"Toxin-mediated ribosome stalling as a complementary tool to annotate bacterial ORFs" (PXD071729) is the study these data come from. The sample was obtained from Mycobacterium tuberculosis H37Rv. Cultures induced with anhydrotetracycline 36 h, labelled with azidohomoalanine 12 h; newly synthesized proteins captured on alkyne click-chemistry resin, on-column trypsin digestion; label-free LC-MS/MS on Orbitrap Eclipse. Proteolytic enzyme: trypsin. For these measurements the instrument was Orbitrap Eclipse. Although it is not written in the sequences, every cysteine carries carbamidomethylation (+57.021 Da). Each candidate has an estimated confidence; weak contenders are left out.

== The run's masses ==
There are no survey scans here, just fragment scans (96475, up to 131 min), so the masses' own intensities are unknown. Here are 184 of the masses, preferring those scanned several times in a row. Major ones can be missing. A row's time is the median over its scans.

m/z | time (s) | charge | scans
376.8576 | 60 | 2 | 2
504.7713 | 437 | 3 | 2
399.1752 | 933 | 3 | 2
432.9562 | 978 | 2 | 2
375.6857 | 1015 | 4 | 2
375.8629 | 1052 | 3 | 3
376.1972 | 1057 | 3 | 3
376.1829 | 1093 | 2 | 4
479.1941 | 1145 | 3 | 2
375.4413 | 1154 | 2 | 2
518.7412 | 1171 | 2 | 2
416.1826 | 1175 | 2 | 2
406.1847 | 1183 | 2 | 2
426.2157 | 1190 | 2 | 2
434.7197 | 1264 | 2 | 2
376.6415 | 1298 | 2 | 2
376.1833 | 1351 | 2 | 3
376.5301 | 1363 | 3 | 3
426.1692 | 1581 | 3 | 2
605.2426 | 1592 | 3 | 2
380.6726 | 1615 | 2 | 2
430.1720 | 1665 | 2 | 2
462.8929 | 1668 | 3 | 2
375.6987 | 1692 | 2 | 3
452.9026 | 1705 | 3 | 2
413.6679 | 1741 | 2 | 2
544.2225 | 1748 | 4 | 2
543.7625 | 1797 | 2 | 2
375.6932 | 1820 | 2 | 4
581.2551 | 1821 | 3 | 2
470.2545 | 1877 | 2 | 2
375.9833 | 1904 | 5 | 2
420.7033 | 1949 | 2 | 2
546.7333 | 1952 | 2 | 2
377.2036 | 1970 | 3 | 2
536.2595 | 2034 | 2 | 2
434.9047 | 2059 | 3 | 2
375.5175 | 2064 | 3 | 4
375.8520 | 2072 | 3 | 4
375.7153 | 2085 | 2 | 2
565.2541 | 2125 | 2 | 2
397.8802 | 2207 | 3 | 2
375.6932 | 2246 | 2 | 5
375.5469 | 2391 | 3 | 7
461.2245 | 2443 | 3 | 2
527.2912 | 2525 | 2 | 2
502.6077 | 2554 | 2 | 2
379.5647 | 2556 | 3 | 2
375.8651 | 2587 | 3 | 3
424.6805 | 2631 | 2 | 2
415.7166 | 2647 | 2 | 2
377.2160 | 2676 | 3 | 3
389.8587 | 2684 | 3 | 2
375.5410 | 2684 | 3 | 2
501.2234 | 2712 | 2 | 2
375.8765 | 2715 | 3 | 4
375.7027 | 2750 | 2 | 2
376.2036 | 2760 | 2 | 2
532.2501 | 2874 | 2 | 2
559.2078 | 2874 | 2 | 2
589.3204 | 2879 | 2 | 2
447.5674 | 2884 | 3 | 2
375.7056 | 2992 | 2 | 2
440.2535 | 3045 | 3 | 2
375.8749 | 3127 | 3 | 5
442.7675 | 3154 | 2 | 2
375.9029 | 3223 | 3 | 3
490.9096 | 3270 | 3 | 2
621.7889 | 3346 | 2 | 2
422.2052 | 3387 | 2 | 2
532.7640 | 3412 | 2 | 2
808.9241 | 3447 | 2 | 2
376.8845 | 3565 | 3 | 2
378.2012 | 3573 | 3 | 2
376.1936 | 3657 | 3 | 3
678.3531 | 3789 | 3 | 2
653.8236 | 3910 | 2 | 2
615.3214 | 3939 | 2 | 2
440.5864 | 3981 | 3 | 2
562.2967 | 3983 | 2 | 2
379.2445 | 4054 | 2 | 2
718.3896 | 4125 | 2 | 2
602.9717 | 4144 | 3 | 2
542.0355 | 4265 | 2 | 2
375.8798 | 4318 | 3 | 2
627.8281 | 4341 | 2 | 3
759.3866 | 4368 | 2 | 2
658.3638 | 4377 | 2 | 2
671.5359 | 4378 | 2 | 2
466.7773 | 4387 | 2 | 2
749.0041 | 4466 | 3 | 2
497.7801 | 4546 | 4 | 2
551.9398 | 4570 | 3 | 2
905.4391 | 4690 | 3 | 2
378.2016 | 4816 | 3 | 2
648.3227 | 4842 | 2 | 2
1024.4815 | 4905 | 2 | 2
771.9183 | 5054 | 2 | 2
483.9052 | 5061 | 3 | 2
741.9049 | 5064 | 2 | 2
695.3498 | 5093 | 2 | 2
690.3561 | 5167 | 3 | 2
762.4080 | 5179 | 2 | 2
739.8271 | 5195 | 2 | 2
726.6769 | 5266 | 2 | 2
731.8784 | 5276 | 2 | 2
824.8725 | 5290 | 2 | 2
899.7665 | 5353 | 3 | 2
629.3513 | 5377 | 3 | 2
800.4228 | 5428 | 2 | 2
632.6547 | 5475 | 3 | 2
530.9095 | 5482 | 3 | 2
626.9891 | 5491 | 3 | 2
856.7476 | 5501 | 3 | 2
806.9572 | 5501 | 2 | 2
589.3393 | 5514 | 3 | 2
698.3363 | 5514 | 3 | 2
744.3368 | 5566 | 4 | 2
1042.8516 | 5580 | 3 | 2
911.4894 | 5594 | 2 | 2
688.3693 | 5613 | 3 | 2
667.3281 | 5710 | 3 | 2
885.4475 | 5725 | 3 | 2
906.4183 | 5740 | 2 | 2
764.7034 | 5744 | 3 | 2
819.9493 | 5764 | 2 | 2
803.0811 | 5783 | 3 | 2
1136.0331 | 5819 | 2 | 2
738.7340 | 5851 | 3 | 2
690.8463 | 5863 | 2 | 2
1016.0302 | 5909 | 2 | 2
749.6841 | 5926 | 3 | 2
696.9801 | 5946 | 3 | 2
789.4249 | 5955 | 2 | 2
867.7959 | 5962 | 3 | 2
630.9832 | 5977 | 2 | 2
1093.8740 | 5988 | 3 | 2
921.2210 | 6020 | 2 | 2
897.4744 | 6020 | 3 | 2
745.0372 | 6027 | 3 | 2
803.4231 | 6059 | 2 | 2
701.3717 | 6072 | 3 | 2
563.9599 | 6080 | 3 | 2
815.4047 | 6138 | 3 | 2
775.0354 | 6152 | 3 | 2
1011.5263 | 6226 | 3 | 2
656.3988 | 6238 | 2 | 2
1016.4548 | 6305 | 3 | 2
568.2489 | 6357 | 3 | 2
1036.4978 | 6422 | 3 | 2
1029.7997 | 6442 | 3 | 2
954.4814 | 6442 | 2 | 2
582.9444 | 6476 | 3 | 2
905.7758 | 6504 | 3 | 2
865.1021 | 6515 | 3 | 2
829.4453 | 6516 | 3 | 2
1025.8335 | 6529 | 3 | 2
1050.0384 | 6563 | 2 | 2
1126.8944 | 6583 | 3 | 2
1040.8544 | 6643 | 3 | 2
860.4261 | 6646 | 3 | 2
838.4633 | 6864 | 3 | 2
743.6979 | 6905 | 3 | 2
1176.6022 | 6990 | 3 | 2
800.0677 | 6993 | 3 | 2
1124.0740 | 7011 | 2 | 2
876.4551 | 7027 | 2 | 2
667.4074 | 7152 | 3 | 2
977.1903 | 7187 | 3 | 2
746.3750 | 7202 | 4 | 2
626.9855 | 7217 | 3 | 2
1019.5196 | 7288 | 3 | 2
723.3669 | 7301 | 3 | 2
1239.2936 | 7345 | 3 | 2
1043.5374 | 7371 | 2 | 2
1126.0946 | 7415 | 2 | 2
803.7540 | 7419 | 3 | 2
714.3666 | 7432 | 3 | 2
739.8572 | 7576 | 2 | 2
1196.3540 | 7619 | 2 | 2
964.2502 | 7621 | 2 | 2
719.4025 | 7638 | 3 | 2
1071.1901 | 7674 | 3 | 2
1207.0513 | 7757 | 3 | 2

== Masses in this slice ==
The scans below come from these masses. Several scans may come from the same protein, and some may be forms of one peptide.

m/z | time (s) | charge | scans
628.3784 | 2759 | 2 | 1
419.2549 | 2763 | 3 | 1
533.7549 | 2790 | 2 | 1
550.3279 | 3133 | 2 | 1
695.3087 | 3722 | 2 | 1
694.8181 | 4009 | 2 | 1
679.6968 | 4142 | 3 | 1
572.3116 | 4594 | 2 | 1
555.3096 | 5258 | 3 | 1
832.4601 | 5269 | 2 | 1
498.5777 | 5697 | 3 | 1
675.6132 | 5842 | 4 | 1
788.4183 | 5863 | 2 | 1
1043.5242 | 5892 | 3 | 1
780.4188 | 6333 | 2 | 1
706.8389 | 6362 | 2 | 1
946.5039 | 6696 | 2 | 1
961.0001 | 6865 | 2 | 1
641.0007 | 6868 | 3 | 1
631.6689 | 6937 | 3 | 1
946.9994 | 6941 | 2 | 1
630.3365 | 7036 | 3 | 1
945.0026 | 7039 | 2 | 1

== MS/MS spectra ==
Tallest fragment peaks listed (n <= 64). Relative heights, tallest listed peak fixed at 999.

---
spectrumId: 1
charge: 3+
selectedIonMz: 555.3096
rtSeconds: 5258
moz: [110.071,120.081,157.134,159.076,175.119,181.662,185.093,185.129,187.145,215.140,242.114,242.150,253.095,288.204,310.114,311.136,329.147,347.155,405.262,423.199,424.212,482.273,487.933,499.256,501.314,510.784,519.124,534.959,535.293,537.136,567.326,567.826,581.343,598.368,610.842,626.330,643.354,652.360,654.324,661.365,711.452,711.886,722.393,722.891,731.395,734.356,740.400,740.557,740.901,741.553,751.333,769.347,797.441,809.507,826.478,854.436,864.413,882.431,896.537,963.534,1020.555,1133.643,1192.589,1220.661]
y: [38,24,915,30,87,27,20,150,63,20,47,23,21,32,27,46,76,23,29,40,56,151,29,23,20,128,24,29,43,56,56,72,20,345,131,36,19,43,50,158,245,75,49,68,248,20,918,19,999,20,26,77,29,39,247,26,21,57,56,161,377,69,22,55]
Potential peptides:
* AIGTTSLGHDLPNVLR (prob. 0.99)
Source protein: Uncharacterized protein Rv2715 (Rv2715, P9WNH3)
Fragment matches: y(14)++ isotope at 740.90, y(14)++ at 740.40, a(2) at 157.13, y(9) at 1020.56, y(5) at 598.37, y(14)-H2O++ at 731.40, y(7) at 826.48, y(6) at 711.45, y(8) at 963.53, y(12)++ at 661.37, y(8)++ at 482.27, b(2) at 185.13, y(11)++ at 610.84, y(9)++ at 510.78, y(1) at 175.12, y(13)++ at 711.89, y(10)++ isotope at 567.83, y(10) at 1133.64, y(10)++ at 567.33, y(12)-H2O++ at 652.36, internal-LGHD at 423.20, immonium H at 110.07, y(2) at 288.20, internal-GT at 159.08, internal-GHD at 310.11, internal-GTTS at 347.16, b(3) at 242.15, internal-HD at 253.10, y(5)-NH3 at 581.34, y(4) at 501.31

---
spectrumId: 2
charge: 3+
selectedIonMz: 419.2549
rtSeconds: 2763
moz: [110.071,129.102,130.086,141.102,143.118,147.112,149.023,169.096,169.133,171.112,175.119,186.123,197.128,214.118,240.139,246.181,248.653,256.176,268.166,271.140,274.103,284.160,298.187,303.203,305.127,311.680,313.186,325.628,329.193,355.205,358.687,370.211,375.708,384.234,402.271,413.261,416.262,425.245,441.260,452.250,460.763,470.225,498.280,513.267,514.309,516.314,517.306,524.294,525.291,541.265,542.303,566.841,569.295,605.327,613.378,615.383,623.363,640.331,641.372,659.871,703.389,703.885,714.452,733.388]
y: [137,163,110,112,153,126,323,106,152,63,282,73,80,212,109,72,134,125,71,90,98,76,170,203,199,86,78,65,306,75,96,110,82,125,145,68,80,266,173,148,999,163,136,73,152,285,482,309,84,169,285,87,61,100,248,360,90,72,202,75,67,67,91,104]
Potential peptides:
* RVQGTVVNVGVK (prob. 0.99)
Source protein: Carboxylic ester hydrolase LipN (lipN, P95125)
Fragment matches: y(6) at 615.38, b(5)-H2O at 524.29, y(5) at 516.31, b(5) at 542.30, a(6) at 613.38, y(3) at 303.20, b(6) at 641.37, b(4) at 441.26, y(1)-H2O at 129.10, a(5) at 514.31, y(4) at 402.27, y(1) at 147.11, b(3) at 384.23, b(2) at 256.18, internal-VNVG at 370.21, y(1)-NH3 at 130.09, y(7) at 714.45, b(6)-H2O at 623.36, internal-NVG at 271.14, internal-VVN at 313.19, y(2) at 246.18, a(4) at 413.26
Probably co-isolated: APVSGEVIAVQHRPGR, 4+, precursor 418.99. Ions: b(2) at 169.10, y(1) at 175.12, b(3) at 268.17, y(3) at 329.19, b(6) at 541.27, b(7) at 640.33

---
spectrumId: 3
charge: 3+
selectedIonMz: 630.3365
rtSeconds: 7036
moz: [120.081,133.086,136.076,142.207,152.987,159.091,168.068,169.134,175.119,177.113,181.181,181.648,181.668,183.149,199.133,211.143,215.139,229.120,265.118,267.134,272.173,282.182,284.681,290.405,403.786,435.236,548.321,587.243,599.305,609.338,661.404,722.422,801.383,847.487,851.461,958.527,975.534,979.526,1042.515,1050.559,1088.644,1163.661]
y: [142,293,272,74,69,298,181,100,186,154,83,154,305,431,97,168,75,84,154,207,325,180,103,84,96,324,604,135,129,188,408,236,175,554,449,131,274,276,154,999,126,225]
Potential peptides:
* YEGGPTPVLQWLLYPR (prob. 0.99)
Source protein: Carboxylic ester hydrolase LipN (lipN, P95125)
Fragment matches: y(4) at 548.32, y(6) at 847.49, y(5) at 661.40, y(2) at 272.17, y(3) at 435.24, immonium W at 159.09, y(7) at 975.53, immonium Y at 136.08, y(1) at 175.12, b(8) at 801.38, b(10) at 1042.52, a(2) at 265.12, b(6)-H2O at 587.24, y(7)-NH3 at 958.53, y(8) at 1088.64

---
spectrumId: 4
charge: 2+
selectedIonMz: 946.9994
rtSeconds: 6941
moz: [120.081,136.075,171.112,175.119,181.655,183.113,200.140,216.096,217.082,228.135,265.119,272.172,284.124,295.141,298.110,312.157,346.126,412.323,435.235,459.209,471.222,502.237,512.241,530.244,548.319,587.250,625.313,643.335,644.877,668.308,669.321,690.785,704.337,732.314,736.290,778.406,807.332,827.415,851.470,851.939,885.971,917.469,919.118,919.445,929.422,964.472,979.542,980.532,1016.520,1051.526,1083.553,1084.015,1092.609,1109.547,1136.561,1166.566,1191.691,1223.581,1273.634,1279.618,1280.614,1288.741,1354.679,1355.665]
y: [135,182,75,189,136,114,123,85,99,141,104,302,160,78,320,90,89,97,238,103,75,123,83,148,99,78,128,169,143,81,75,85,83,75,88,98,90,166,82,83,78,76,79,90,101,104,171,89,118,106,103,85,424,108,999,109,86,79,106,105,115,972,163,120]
Relative to scan 3, the neutral mass is about 4.00 Da heavier. Shared peaks include that scan's y(1), y(2), y(3) and y(4). Moved by the same mass: scan 3's y(6) to 851.47, y(7) to 979.54.
Potential peptides:
* YEGGPTPVLQW(kyn)LLYPR (prob. 0.85)
Source protein: Carboxylic ester hydrolase LipN (lipN, P95125)
Fragment matches: y(10) at 1288.74, y(8) at 1092.61, y(2) at 272.17, y(3) at 435.24, y(1) at 175.12, immonium Y at 136.08, y(7) at 979.54, y(10)++ at 644.88, a(2) at 265.12, y(4) at 548.32, y(9) at 1191.69, y(6) at 851.47, b(6)-H2O at 587.25

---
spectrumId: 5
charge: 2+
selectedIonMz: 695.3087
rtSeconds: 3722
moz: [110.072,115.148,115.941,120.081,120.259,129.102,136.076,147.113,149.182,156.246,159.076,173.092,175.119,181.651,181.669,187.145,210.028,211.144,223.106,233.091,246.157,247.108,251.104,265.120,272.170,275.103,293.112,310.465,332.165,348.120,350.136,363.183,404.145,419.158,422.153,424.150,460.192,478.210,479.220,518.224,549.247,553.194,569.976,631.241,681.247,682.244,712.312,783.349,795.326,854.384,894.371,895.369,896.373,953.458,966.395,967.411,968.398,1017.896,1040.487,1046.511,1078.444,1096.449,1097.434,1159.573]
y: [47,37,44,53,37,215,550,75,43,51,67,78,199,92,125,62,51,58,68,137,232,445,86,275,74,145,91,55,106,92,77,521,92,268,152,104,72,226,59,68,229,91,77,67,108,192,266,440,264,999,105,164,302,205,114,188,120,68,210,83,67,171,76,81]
Potential peptides:
* ADYSVAAYAN(deam)GMR (prob. 0.99)
Source protein: Uncharacterized protein Rv2715 (Rv2715, P9WNH3)
Fragment matches: y(8) at 854.38, immonium Y at 136.08, y(3) at 363.18, y(7) at 783.35, b(4)-H2O at 419.16, y(6) at 712.31, y(5) at 549.25, y(4) at 478.21, y(10) at 1040.49, y(9) at 953.46, y(1) at 175.12, internal-YS-H2O at 233.09, internal-YS at 251.10, b(3) at 350.14, b(5)-H2O at 518.22, internal-YS-CO at 223.11, a(2) at 159.08

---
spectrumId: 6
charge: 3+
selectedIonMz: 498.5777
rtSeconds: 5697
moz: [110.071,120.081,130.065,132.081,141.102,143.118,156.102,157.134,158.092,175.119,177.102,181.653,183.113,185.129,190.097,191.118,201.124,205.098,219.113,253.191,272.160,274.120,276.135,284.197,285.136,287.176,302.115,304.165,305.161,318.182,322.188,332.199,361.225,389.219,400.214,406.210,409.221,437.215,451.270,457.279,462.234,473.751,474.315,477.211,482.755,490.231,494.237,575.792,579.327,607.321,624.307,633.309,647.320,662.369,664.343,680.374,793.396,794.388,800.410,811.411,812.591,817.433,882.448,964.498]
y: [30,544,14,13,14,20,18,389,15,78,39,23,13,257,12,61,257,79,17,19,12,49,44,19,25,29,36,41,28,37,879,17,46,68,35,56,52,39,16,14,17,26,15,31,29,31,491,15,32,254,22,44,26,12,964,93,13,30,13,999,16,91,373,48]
Potential peptides:
* DIDWFHTQYLR (prob. 0.99)
Source protein: Carboxylic ester hydrolase LipN (lipN, P95125)
Fragment matches: immonium F at 120.08, a(2) at 201.12, y(5) at 680.37, y(6) at 817.43, y(1) at 175.12, y(6)++ at 409.22, y(7) at 964.50, y(9)++ at 633.31, y(6)-H2O++ at 400.21, y(4) at 579.33, immonium H at 110.07, y(7)++ at 482.76, y(7)-H2O++ at 473.75, y(9)-H2O++ at 624.31, y(3) at 451.27, y(1)-NH3 at 158.09, y(8)++ at 575.79, y(6)-NH3 at 800.41, y(5)-H2O at 662.37
Probably co-isolated: LAFGIGDFR, 2+, precursor 498.27. Ions: b(2) at 185.13, y(2) at 322.19, b(3) at 332.20, b(4) at 389.22, y(3) at 437.22, y(4) at 494.24, y(5) at 607.32, y(6) at 664.34, y(7) at 811.41, y(8) at 882.45

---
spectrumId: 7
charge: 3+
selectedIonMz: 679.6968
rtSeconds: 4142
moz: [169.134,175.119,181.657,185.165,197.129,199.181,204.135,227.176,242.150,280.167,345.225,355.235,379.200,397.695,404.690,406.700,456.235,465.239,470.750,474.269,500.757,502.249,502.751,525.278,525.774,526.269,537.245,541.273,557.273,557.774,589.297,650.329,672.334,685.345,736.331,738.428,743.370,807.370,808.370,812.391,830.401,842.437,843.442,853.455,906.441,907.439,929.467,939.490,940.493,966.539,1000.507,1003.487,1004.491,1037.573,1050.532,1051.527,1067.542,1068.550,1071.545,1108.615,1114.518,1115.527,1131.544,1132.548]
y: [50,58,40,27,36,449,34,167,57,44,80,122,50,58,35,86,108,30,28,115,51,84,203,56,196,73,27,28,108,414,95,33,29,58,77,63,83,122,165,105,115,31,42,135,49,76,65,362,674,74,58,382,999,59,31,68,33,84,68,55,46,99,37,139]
Potential peptides:
* TRPADSTTVAALDGGVHALGK (prob. 0.90)
Source protein: Phosphoribosyl-ATP pyrophosphatase (hisE, P9WMM9)
Fragment matches: y(9) at 853.46, b(8) at 830.40, b(9)-H2O++ at 456.24, b(8)-H2O at 812.39, b(8)-H2O++ at 406.70, y(10) at 966.54, b(11) at 1071.55, b(9) at 929.47, y(8) at 738.43, y(11) at 1037.57, b(10) at 1000.51, y(12) at 1108.62, b(10)++ at 500.76, y(2) at 204.14, b(13)++ at 650.33, b(9)++ at 465.24, b(5) at 541.27
Probably co-isolated: LIQPVAM(ox)DEGLR, 2+, precursor 679.36. Ions: y(1) at 175.12, b(2) at 227.18, y(3) at 345.23, b(3) at 355.24, y(4) at 474.27, y(5) at 589.30, y(6) at 736.33, y(7) at 807.37, y(8) at 906.44, y(9) at 1003.49, y(10) at 1131.54

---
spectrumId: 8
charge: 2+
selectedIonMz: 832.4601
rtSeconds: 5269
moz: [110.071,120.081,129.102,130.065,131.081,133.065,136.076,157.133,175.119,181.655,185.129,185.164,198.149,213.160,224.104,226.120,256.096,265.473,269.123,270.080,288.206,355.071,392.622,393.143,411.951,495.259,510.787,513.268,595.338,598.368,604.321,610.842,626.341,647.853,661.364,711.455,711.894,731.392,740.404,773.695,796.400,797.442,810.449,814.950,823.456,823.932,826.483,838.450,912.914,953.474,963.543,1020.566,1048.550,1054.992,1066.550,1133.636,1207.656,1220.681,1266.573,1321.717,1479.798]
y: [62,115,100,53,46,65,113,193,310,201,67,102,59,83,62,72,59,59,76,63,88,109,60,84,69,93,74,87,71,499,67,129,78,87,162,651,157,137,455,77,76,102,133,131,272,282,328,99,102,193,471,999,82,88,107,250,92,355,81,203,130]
The same neutral mass as scan 1, in a different charge state and at about the same time. Recurring here: that scan's y(8), y(9), y(9)++, y(10), y(11)++, y(12)++, y(13)++ and y(14)++.
Potential peptides:
* AIGTTSLGHDLPNVLR (prob. 0.99)
Source protein: Uncharacterized protein Rv2715 (Rv2715, P9WNH3)
Fragment matches: y(9) at 1020.57, y(6) at 711.46, y(5) at 598.37, y(8) at 963.54, y(14)++ at 740.40, y(11) at 1220.68, y(7) at 826.48, y(1) at 175.12, prec-H2O++ at 823.46, y(10) at 1133.64, y(12) at 1321.72, a(2) at 157.13, b(10) at 953.47, y(12)++ at 661.36, y(13)++ at 711.89, y(14)-H2O++ at 731.39, a(9) at 810.45, y(14) at 1479.80, y(11)++ at 610.84, b(11) at 1066.55, internal-VL-CO at 185.16, b(9) at 838.45, y(2) at 288.21, b(6)-H2O at 513.27, internal-VL at 213.16, b(11)-H2O at 1048.55, y(9)++ at 510.79, b(2) at 185.13, immonium H at 110.07

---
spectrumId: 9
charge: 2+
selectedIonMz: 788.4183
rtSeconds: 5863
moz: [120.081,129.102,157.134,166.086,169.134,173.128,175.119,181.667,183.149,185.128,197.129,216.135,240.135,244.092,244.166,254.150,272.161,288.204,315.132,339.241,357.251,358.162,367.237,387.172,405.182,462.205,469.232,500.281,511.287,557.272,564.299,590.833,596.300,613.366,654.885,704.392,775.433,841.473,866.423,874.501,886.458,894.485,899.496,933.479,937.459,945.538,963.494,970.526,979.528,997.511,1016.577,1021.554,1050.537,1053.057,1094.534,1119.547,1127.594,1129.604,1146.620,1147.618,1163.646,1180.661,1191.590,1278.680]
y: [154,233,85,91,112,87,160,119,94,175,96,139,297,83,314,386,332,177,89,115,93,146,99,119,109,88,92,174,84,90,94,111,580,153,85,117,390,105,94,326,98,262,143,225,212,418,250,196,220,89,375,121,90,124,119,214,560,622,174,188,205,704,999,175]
Potential peptides:
* LASLPMGSEAM(ox)ALLR (prob. 0.98)
Source protein: Uncharacterized protein Rv2715 (Rv2715, P9WNH3)
Fragment matches: y(11) at 1191.59, y(11)++ at 596.30, y(11)-CH4SO at 1127.59, b(3)-H2O at 254.15, b(3) at 272.16, a(3) at 244.17, y(9) at 963.49, y(2) at 288.20, b(2) at 185.13, y(1) at 175.12, y(9)-CH4SO at 899.50, y(10) at 1094.53, b(4)-H2O at 367.24, y(11)-CH4SO++ at 564.30, a(2) at 157.13

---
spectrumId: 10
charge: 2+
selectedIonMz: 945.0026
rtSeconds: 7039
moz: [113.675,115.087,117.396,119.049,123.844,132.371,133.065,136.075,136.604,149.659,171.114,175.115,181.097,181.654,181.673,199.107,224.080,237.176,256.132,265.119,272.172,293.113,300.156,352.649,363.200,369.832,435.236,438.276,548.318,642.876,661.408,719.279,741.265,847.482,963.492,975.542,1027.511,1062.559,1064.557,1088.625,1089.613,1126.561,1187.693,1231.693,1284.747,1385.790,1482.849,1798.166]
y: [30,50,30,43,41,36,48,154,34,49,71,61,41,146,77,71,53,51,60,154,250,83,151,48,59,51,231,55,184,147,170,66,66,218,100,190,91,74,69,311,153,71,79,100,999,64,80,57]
The same neutral mass as scan 3, at another charge and at about the same time. Recurring here: scan 3's y(2), y(3), y(4), y(5), y(6), y(7) and y(8).
Potential peptides:
* YEGGPTPVLQWLLYPR (prob. 0.99)
Source protein: Carboxylic ester hydrolase LipN (lipN, P95125)
Fragment matches: y(10) at 1284.75, y(8) at 1088.63, y(2) at 272.17, y(3) at 435.24, y(6) at 847.48, y(7) at 975.54, y(4) at 548.32, y(5) at 661.41, a(2) at 265.12, immonium Y at 136.08, y(10)++ at 642.88, b(2) at 293.11, y(12) at 1482.85, y(9) at 1187.69, internal-PT-CO at 171.11, internal-PT at 199.11, y(11) at 1385.79, internal-GPT at 256.13, internal-PT-H2O at 181.10

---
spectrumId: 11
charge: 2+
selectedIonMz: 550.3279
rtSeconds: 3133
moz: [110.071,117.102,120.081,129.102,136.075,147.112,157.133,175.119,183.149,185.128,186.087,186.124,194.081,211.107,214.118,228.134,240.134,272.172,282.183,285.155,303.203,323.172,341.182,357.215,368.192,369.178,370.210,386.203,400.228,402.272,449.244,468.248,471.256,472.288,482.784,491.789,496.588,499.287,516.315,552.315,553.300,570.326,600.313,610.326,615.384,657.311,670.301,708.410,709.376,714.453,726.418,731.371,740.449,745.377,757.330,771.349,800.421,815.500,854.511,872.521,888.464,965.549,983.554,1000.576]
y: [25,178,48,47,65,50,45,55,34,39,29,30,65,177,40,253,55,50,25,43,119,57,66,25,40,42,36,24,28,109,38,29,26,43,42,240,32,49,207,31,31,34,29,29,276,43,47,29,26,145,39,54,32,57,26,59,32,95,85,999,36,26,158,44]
Compared with scan 2, the neutral mass is about 156.10 Da lighter. Shared peaks include that scan's y(1), y(3), y(4), y(5), y(6) and y(7). Shifted by that mass: that scan's b(3) to 228.13 (b(2) here), b(4) to 285.16 (b(3) here), b(5) to 386.20 (b(4) here).
Potential peptides:
* VQGTVVNVGVK (prob. 0.99)
Source protein: Carboxylic ester hydrolase LipN (lipN, P95125)
Fragment matches: y(9) at 872.52, y(6) at 615.38, b(2) at 228.13, y(10)-H2O++ at 491.79, y(5) at 516.32, b(2)-NH3 at 211.11, y(10)-NH3 at 983.55, y(7) at 714.45, y(3) at 303.20, y(4) at 402.27, y(8) at 815.50, y(9)-H2O at 854.51, y(1) at 147.11, y(5)-NH3 at 499.29, y(1)-H2O at 129.10, y(10) at 1000.58, b(3) at 285.16, b(4)-NH3 at 369.18, internal-VN at 214.12, b(4)-H2O at 368.19, internal-VNVG at 370.21, internal-VN-CO at 186.12, internal-QG at 186.09, b(5)-NH3 at 468.25, internal-GTVV at 357.22, b(4) at 386.20

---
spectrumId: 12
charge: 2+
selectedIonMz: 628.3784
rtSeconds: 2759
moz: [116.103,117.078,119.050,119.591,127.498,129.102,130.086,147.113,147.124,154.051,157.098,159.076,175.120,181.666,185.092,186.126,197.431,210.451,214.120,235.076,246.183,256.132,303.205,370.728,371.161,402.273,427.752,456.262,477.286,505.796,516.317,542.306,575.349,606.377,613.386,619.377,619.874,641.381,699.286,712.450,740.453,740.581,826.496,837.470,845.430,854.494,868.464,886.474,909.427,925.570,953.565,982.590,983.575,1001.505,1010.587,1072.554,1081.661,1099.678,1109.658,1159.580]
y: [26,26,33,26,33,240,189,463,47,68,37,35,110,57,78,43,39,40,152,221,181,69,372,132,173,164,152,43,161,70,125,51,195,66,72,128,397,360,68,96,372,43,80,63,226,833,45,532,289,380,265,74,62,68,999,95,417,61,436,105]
Same neutral mass as scan 2, at another charge and at about the same time. Recurring here: scan 2's b(5), b(6), y(1), y(2), y(3), y(4) and y(5).
Potential peptides:
* RVQGTVVNVGVK (prob. 0.99)
Source protein: Carboxylic ester hydrolase LipN (lipN, P95125)
Fragment matches: b(10) at 1010.59, b(8) at 854.49, y(1) at 147.11, b(11) at 1109.66, y(11)-H2O at 1081.66, prec-NH3++ at 619.87, a(9) at 925.57, b(7) at 740.45, y(3) at 303.21, b(6) at 641.38, b(9) at 953.57, y(1)-H2O at 129.10, y(1)-NH3 at 130.09, y(2) at 246.18, y(4) at 402.27, b(9)++ at 477.29, internal-VN at 214.12, b(8)++ at 427.75, b(7)++ at 370.73, prec-H2O++ at 619.38, y(5) at 516.32, a(7) at 712.45, a(8) at 826.50, y(10)-H2O at 982.59, a(6) at 613.39, b(10)++ at 505.80, b(8)-NH3 at 837.47, y(10)-NH3 at 983.58, y(11) at 1099.68, b(5) at 542.31, internal-VN-CO at 186.13, internal-VG at 157.10

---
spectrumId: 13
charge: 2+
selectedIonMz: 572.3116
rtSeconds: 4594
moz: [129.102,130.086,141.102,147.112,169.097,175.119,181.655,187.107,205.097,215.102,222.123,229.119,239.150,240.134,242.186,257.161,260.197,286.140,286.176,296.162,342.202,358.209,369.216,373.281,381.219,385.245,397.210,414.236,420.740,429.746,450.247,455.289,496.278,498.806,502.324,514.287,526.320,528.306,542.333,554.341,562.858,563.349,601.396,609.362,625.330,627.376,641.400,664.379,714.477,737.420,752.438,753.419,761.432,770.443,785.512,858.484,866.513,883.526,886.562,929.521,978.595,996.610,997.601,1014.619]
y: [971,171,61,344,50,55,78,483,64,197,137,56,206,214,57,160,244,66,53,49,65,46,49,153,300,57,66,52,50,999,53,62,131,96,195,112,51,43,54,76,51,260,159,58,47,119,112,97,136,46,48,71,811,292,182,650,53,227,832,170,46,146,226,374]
Potential peptides:
* DVAPPTLQFR (prob. 0.99)
Source protein: Uncharacterized protein Rv2715 (Rv2715, P9WNH3)
Fragment matches: y(7)++ at 429.75, y(6) at 761.43, y(7) at 858.48, a(2) at 187.11, y(6)++ at 381.22, b(2) at 215.10, y(8) at 929.52, y(5) at 664.38, b(3) at 286.14, y(1) at 175.12, y(3) at 450.25, y(7)-H2O++ at 420.74, internal-PPT at 296.16

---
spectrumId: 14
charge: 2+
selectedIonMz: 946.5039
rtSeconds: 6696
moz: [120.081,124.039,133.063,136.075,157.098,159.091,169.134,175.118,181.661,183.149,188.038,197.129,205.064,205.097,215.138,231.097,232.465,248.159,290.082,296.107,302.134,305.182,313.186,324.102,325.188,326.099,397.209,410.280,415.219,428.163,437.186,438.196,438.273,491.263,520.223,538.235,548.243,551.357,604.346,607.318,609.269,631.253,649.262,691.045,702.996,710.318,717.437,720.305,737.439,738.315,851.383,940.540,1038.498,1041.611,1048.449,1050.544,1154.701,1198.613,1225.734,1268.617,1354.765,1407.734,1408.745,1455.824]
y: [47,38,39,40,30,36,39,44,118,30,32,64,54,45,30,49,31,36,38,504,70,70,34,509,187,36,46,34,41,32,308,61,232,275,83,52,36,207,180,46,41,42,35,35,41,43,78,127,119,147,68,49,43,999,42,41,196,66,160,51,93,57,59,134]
Potential peptides:
* CYLTEAIPVQIIWGTK (prob. 0.99)
Source protein: Uncharacterized protein Rv2715 (Rv2715, P9WNH3)
Fragment matches: y(9) at 1041.61, b(2) at 324.10, a(2) at 296.11, b(3) at 437.19, y(4) at 491.26, internal-IPVQ at 438.27, internal-PVQII at 551.36, y(10) at 1154.70, internal-PVQ at 325.19, y(5) at 604.35, y(11) at 1225.73, b(6) at 738.32, y(13) at 1455.82, b(6)-H2O at 720.31, internal-PVQIIW at 737.44, y(12) at 1354.77, b(4)-H2O at 520.22, y(6) at 717.44, internal-TEA at 302.13, y(3) at 305.18, internal-PV at 197.13, b(4) at 538.24, internal-TE at 231.10, a(6) at 710.32, internal-LTEA at 415.22, immonium Y at 136.08, internal-PV-CO at 169.13, immonium W at 159.09, y(2) at 248.16, b(5)-H2O at 649.26, internal-LT at 215.14

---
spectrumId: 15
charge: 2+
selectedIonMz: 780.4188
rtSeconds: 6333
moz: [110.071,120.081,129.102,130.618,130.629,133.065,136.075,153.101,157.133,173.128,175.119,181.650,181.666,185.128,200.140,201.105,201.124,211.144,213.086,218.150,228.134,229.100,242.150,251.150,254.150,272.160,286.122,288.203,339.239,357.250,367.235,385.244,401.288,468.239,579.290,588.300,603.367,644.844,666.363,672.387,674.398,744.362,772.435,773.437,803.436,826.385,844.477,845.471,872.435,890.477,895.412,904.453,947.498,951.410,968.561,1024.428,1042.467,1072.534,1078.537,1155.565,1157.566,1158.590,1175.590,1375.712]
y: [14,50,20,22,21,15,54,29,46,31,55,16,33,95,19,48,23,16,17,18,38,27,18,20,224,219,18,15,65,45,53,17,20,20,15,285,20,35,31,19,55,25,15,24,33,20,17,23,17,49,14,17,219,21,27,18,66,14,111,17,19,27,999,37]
Relative to scan 9, the neutral mass is about 16.00 Da lighter. The peaks in common include that scan's b(2), b(3), y(1) and y(2). Shifted by that mass, divided by the ion's charge: scan 9's y(9) to 947.50, y(10) to 1078.54, y(11) to 1175.59, y(11)++ to 588.30.
Potential peptides:
* LASLPMGSEAMALLR (prob. 0.99)
Source protein: Uncharacterized protein Rv2715 (Rv2715, P9WNH3)
Fragment matches: y(11) at 1175.59, y(11)++ at 588.30, b(3)-H2O at 254.15, b(3) at 272.16, y(9) at 947.50, y(10) at 1078.54, b(2) at 185.13, y(6) at 674.40, y(1) at 175.12, b(4)-H2O at 367.24, y(8) at 890.48, internal-PM-CO at 201.11, a(2) at 157.13, a(4) at 357.25, y(13) at 1375.71, y(12)++ at 644.84, y(7) at 803.44, internal-SL-CO at 173.13, internal-PM at 229.10, internal-SL at 201.12, y(5) at 603.37, y(3) at 401.29, y(11)-H2O at 1157.57, internal-PMG at 286.12, b(4) at 385.24, internal-LP at 211.14, y(11)-H2O++ at 579.29, y(2) at 288.20

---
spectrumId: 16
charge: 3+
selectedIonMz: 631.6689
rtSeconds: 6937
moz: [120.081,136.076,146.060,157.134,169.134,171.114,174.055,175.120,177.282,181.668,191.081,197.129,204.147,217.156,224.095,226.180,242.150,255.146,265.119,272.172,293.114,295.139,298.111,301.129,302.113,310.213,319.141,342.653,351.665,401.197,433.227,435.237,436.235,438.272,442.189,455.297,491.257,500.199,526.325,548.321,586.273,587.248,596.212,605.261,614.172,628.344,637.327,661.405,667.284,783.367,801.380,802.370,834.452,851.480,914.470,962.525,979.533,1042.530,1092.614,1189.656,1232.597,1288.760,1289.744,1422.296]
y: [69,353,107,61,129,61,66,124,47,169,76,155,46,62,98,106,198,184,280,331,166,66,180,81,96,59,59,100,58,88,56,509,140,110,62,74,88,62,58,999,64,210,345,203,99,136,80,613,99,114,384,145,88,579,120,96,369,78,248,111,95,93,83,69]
Same neutral mass as scan 4, at another charge and at about the same time. Shared peaks include scan 4's y(1), y(2), y(3), y(4), y(6), y(7) and y(8).
Potential peptides:
* YEGGPTPVLQW(kyn)LLYPR (prob. 0.90)
Source protein: Carboxylic ester hydrolase LipN (lipN, P95125)
Fragment matches: y(4) at 548.32, y(5) at 661.41, y(6) at 851.48, y(3) at 435.24, b(8) at 801.38, y(7) at 979.53, immonium Y at 136.08, y(2) at 272.17, a(2) at 265.12, y(8) at 1092.61, b(6)-H2O at 587.25, b(6) at 605.26, internal-LQ at 242.15, y(2)-NH3 at 255.15, b(2) at 293.11, internal-PV at 197.13, internal-PVLQW(kyn) at 628.34, internal-PV-CO at 169.13, y(1) at 175.12, b(9) at 914.47, b(8)-H2O at 783.37, internal-PVLQ at 438.27, b(11) at 1232.60, y(6)-NH3 at 834.45, b(10) at 1042.53, internal-PVL at 310.21, internal-QW(kyn) at 319.14

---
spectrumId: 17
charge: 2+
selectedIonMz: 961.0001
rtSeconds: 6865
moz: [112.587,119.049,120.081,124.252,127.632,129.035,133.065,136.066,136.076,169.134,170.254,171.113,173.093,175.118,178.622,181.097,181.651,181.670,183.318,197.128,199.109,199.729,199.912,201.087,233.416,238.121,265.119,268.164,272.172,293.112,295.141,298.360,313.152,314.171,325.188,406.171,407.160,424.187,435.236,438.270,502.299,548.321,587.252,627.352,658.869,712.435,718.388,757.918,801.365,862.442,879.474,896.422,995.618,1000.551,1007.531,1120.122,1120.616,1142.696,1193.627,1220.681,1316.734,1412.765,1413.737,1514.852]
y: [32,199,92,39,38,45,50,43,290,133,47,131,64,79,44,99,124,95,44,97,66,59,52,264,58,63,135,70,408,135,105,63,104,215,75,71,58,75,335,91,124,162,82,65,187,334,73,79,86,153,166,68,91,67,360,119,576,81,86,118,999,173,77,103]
Relative to scan 10, the neutral mass is about 31.99 Da heavier. The peaks in common include that scan's b(2), y(2), y(3) and y(4). Moved by the same mass, divided by the ion's charge: that scan's y(6) to 879.47, y(7) to 1007.53, y(8) to 1120.62, y(10) to 1316.73, y(10)++ to 658.87.
Potential peptides:
* YEGGPTPVLQW(diox)LLYPR (prob. 0.90)
Source protein: Carboxylic ester hydrolase LipN (lipN, P95125)
Fragment matches: y(10) at 1316.73, y(8) at 1120.62, y(2) at 272.17, y(7) at 1007.53, y(3) at 435.24, immonium Y at 136.08, y(10)++ at 658.87, y(6) at 879.47, y(4) at 548.32, y(6)-NH3 at 862.44, a(2) at 265.12, b(2) at 293.11, internal-PV-CO at 169.13, internal-PT-CO at 171.11, internal-GGPT at 313.15, y(12) at 1514.85, internal-PT-H2O at 181.10, internal-PV at 197.13, internal-PVLQ at 438.27, b(8) at 801.37, b(6)-H2O at 587.25, y(1) at 175.12, y(12)++ at 757.92, internal-PT at 199.11, b(4) at 407.16

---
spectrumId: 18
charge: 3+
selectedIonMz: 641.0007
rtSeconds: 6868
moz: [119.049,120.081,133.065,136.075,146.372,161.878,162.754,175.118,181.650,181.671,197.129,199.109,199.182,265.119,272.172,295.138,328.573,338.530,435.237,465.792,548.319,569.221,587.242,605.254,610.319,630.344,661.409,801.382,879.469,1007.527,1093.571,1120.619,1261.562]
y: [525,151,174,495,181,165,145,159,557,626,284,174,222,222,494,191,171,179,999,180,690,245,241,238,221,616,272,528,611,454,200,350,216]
The same neutral mass as scan 17, in a different charge state and at about the same time. The peaks in common include scan 17's b(8), y(1), y(2), y(3), y(4), y(6), y(7) and y(8).
Potential peptides:
* YEGGPTPVLQW(diox)LLYPR (prob. 0.90)
Source protein: Carboxylic ester hydrolase LipN (lipN, P95125)
Fragment matches: y(3) at 435.24, y(4) at 548.32, y(6) at 879.47, b(8) at 801.38, immonium Y at 136.08, y(2) at 272.17, y(7) at 1007.53, y(8) at 1120.62, internal-PV at 197.13, y(5) at 661.41, b(6)-H2O at 587.24, b(6) at 605.25, a(2) at 265.12, internal-PT at 199.11, y(1) at 175.12

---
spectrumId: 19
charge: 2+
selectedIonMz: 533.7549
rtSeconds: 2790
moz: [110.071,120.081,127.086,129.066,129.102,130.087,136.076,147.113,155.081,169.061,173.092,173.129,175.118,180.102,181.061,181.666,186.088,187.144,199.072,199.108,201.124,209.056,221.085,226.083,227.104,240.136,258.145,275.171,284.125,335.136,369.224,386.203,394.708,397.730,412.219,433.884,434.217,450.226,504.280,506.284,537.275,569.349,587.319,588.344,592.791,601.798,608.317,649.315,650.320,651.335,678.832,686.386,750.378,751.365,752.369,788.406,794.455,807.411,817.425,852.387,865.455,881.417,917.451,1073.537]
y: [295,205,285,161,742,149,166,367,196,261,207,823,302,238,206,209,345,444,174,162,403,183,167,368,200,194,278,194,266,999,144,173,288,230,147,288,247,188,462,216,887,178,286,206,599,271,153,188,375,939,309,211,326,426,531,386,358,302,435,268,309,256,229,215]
Potential peptides:
* GQMVTM(ox)LDR (prob. 0.85)
Source protein: Uncharacterized protein Rv2715 (Rv2715, P9WNH3)
Fragment matches: y(7)-CH4SO at 817.43, b(2) at 186.09, y(6) at 750.38, y(1) at 175.12, y(5)-CH4SO at 587.32, b(2)-NH3 at 169.06, y(7) at 881.42, y(6)-CH4SO at 686.39, y(3)-NH3 at 386.20
Probably co-isolated: ENGPEGVEHFTQQK, 3+, precursor 533.92. Ions: y(1) at 147.11, y(2) at 275.17, y(4) at 504.28, y(6) at 788.41, y(7) at 917.45, y(9) at 1073.54

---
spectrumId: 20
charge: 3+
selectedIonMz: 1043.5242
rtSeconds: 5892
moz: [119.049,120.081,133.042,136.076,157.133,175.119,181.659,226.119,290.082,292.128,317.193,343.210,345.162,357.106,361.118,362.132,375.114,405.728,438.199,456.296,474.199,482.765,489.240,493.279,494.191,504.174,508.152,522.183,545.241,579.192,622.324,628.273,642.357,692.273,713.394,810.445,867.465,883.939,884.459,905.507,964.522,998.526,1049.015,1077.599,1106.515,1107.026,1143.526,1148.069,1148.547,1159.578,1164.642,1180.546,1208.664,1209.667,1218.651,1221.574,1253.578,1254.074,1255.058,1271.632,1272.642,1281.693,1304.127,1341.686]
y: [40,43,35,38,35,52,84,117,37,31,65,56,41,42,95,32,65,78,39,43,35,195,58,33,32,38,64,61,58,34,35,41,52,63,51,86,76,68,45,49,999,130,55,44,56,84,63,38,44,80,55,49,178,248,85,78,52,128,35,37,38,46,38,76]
Potential peptides:
* AICEAM(ox)PGPQIHVDVTDLSIPGPAGEIPAR with an M+1 precursor (prob. 0.90)
Source protein: Carboxylic ester hydrolase LipN (lipN, P95125)
Fragment matches: y(10) at 964.52, y(10)++ at 482.77, internal-PQ at 226.12, internal-CEA at 361.12, y(8) at 810.45, y(24)++ at 1218.65, b(22)++ at 1159.58, y(8)++ at 405.73, y(9) at 867.47, internal-CEAM(ox) at 508.15, b(6) at 692.27, b(5) at 545.24, y(3) at 343.21, y(12) at 1164.64, y(6) at 642.36, y(1) at 175.12, y(7) at 713.39, y(11) at 1077.60, y(4) at 456.30, b(3) at 345.16, b(6)-CH4SO at 628.27, internal-CE at 290.08, immonium C(cam) at 133.04, a(2) at 157.13, b(4) at 474.20, internal-PGPQI at 493.28

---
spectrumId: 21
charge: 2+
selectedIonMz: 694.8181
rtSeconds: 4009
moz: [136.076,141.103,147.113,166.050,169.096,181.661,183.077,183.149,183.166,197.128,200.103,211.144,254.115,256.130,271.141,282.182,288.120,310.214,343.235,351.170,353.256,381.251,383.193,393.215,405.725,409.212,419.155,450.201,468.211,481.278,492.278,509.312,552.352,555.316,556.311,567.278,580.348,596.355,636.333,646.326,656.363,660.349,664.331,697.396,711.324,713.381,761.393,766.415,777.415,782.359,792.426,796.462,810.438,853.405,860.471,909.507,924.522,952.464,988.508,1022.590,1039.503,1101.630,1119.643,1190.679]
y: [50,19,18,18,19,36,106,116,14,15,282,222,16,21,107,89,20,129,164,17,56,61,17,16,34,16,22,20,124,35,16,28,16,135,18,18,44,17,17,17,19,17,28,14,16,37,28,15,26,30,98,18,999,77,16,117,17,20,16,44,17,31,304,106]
Relative to scan 5, the neutral mass is about 0.98 Da lighter. Moved by the same mass: scan 5's y(6) to 711.32, y(7) to 782.36, y(8) to 853.41, y(9) to 952.46, y(10) to 1039.50.
Potential peptides:
* ADYSVAAYANGMR (prob. 0.90)
Source protein: Uncharacterized protein Rv2715 (Rv2715, P9WNH3)
Fragment matches: y(8) at 853.41, immonium Y at 136.08, y(7) at 782.36, b(4)-H2O at 419.16, y(9) at 952.46, y(10) at 1039.50, y(6) at 711.32
Probably co-isolated: AQAPLVPGTPDPVK, 2+, precursor 695.39. Ions: y(1) at 147.11, b(2) at 200.10, b(3) at 271.14, y(3) at 343.24, b(5) at 481.28, y(5) at 555.32, b(6) at 580.35, y(6) at 656.36, y(7) at 713.38, y(8) at 810.44, y(9) at 909.51, y(10) at 1022.59, y(11) at 1119.64, y(12) at 1190.68

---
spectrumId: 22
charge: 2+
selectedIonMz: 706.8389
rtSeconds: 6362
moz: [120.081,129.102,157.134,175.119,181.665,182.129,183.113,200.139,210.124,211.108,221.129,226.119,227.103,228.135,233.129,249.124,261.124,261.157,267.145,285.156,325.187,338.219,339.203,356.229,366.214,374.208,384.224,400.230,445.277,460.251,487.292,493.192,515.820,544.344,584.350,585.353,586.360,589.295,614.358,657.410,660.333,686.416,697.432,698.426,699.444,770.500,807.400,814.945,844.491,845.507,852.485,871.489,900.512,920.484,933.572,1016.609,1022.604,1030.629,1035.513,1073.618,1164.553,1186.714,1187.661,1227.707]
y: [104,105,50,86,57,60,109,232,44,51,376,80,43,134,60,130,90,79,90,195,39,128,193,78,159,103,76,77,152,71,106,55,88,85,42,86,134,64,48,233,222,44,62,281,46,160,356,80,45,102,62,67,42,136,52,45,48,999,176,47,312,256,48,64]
Potential peptides:
* TFEDLFAELGDR (prob. 0.99)
Source protein: Phosphoribosyl-ATP pyrophosphatase (hisE, P9WMM9)
Fragment matches: a(2) at 221.13, y(7) at 807.40, y(10) at 1164.55, y(6) at 660.33, y(9) at 1035.51, y(8) at 920.48, b(2) at 249.12, immonium F at 120.08, y(1) at 175.12, y(4) at 460.25, y(5) at 589.30, b(4) at 493.19
Probably co-isolated: QVGVPYILVALNK, 2+, precursor 707.43. Ions: b(2) at 228.14, y(2) at 261.16, b(3) at 285.16, b(4) at 384.22, y(4) at 445.28, y(5) at 544.34, y(8) at 933.57, y(9) at 1030.63, y(11) at 1186.71

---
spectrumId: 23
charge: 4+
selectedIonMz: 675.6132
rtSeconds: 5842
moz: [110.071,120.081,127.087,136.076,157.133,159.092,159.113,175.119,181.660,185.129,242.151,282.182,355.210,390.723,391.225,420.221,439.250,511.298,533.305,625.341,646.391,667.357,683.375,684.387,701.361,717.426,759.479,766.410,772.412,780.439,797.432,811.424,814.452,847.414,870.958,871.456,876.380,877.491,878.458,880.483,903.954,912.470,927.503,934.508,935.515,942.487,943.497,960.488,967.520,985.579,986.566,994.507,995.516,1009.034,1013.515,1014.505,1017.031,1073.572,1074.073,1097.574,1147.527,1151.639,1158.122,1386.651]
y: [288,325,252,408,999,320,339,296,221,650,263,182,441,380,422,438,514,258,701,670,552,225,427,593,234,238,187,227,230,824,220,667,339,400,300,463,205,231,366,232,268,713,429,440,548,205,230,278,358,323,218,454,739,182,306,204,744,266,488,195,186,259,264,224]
Potential peptides:
* IAGSGPAILLIHGIGDNSTTWNGVHAK (prob. 0.99)
Source protein: Uncharacterized protein Rv2715 (Rv2715, P9WNH3)
Fragment matches: a(2) at 157.13, y(19)++ at 1017.03, y(9)-H2O at 995.52, y(8) at 912.47, y(6) at 625.34, y(7) at 811.42, b(2) at 185.13, y(20)++ isotope at 1074.07, y(3) at 355.21, y(16)++ at 847.41, immonium W at 159.09, y(9) at 1013.52, immonium H at 110.07, y(18)++ at 960.49, y(17)++ at 903.95, y(20)++ at 1073.57, b(3) at 242.15, y(5) at 511.30, y(13) at 1386.65, internal-PAI at 282.18
Probably co-isolated: GLTPASDYNIDYAILASSR, 3+, precursor 676.34. Ions: y(1) at 175.12, y(4) at 420.22, y(5) at 533.31, y(6) at 646.39, y(7) at 717.43, b(11) at 1147.53

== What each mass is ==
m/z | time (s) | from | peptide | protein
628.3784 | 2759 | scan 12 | RVQGTVVNVGVK | lipN
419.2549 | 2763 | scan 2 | RVQGTVVNVGVK | lipN
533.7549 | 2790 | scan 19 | GQMVTM(ox)LDR | Rv2715
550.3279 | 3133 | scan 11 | VQGTVVNVGVK | lipN
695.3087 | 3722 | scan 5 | ADYSVAAYAN(deam)GMR | Rv2715
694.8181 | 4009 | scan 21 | ADYSVAAYANGMR | Rv2715
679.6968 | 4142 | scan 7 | TRPADSTTVAALDGGVHALGK | hisE
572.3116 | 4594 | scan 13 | DVAPPTLQFR | Rv2715
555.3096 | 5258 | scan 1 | AIGTTSLGHDLPNVLR | Rv2715
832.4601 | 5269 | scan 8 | AIGTTSLGHDLPNVLR | Rv2715
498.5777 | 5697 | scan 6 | DIDWFHTQYLR | lipN
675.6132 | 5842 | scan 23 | IAGSGPAILLIHGIGDNSTTWNGVHAK | Rv2715
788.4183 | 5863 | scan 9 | LASLPMGSEAM(ox)ALLR | Rv2715
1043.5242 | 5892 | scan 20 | AICEAM(ox)PGPQIHVDVTDLSIPGPAGEIPAR with an M+1 precursor | lipN
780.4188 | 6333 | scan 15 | LASLPMGSEAMALLR | Rv2715
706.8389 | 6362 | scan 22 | TFEDLFAELGDR | hisE
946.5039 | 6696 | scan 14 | CYLTEAIPVQIIWGTK | Rv2715
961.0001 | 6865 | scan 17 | YEGGPTPVLQW(diox)LLYPR | lipN
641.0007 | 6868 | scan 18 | YEGGPTPVLQW(diox)LLYPR | lipN
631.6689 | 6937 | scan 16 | YEGGPTPVLQW(kyn)LLYPR | lipN
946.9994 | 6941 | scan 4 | YEGGPTPVLQW(kyn)LLYPR | lipN
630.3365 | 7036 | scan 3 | YEGGPTPVLQWLLYPR | lipN
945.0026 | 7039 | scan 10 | YEGGPTPVLQWLLYPR | lipN

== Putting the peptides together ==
- Scans 1, 5, 8, 9, 13, 14, 15, 19, 21 and 23: 7 peptides of Uncharacterized protein Rv2715 (Rv2715, P9WNH3). These scans cover residues 13-22, 33-59, 82-94, 149-163, 181-196 and 222-246 of its 341 residues.
- Scans 2, 3, 4, 6, 10, 11, 12, 16, 17, 18 and 20: 5 peptides of Carboxylic ester hydrolase LipN (lipN, P95125). These scans cover residues 24-35, 95-124, 235-250 and 273-283 of its 376 residues.
- Scans 7 and 22: 2 peptides of Phosphoribosyl-ATP pyrophosphatase (hisE, P9WMM9). These scans cover residues 9-20 and 23-43 of its 93 residues.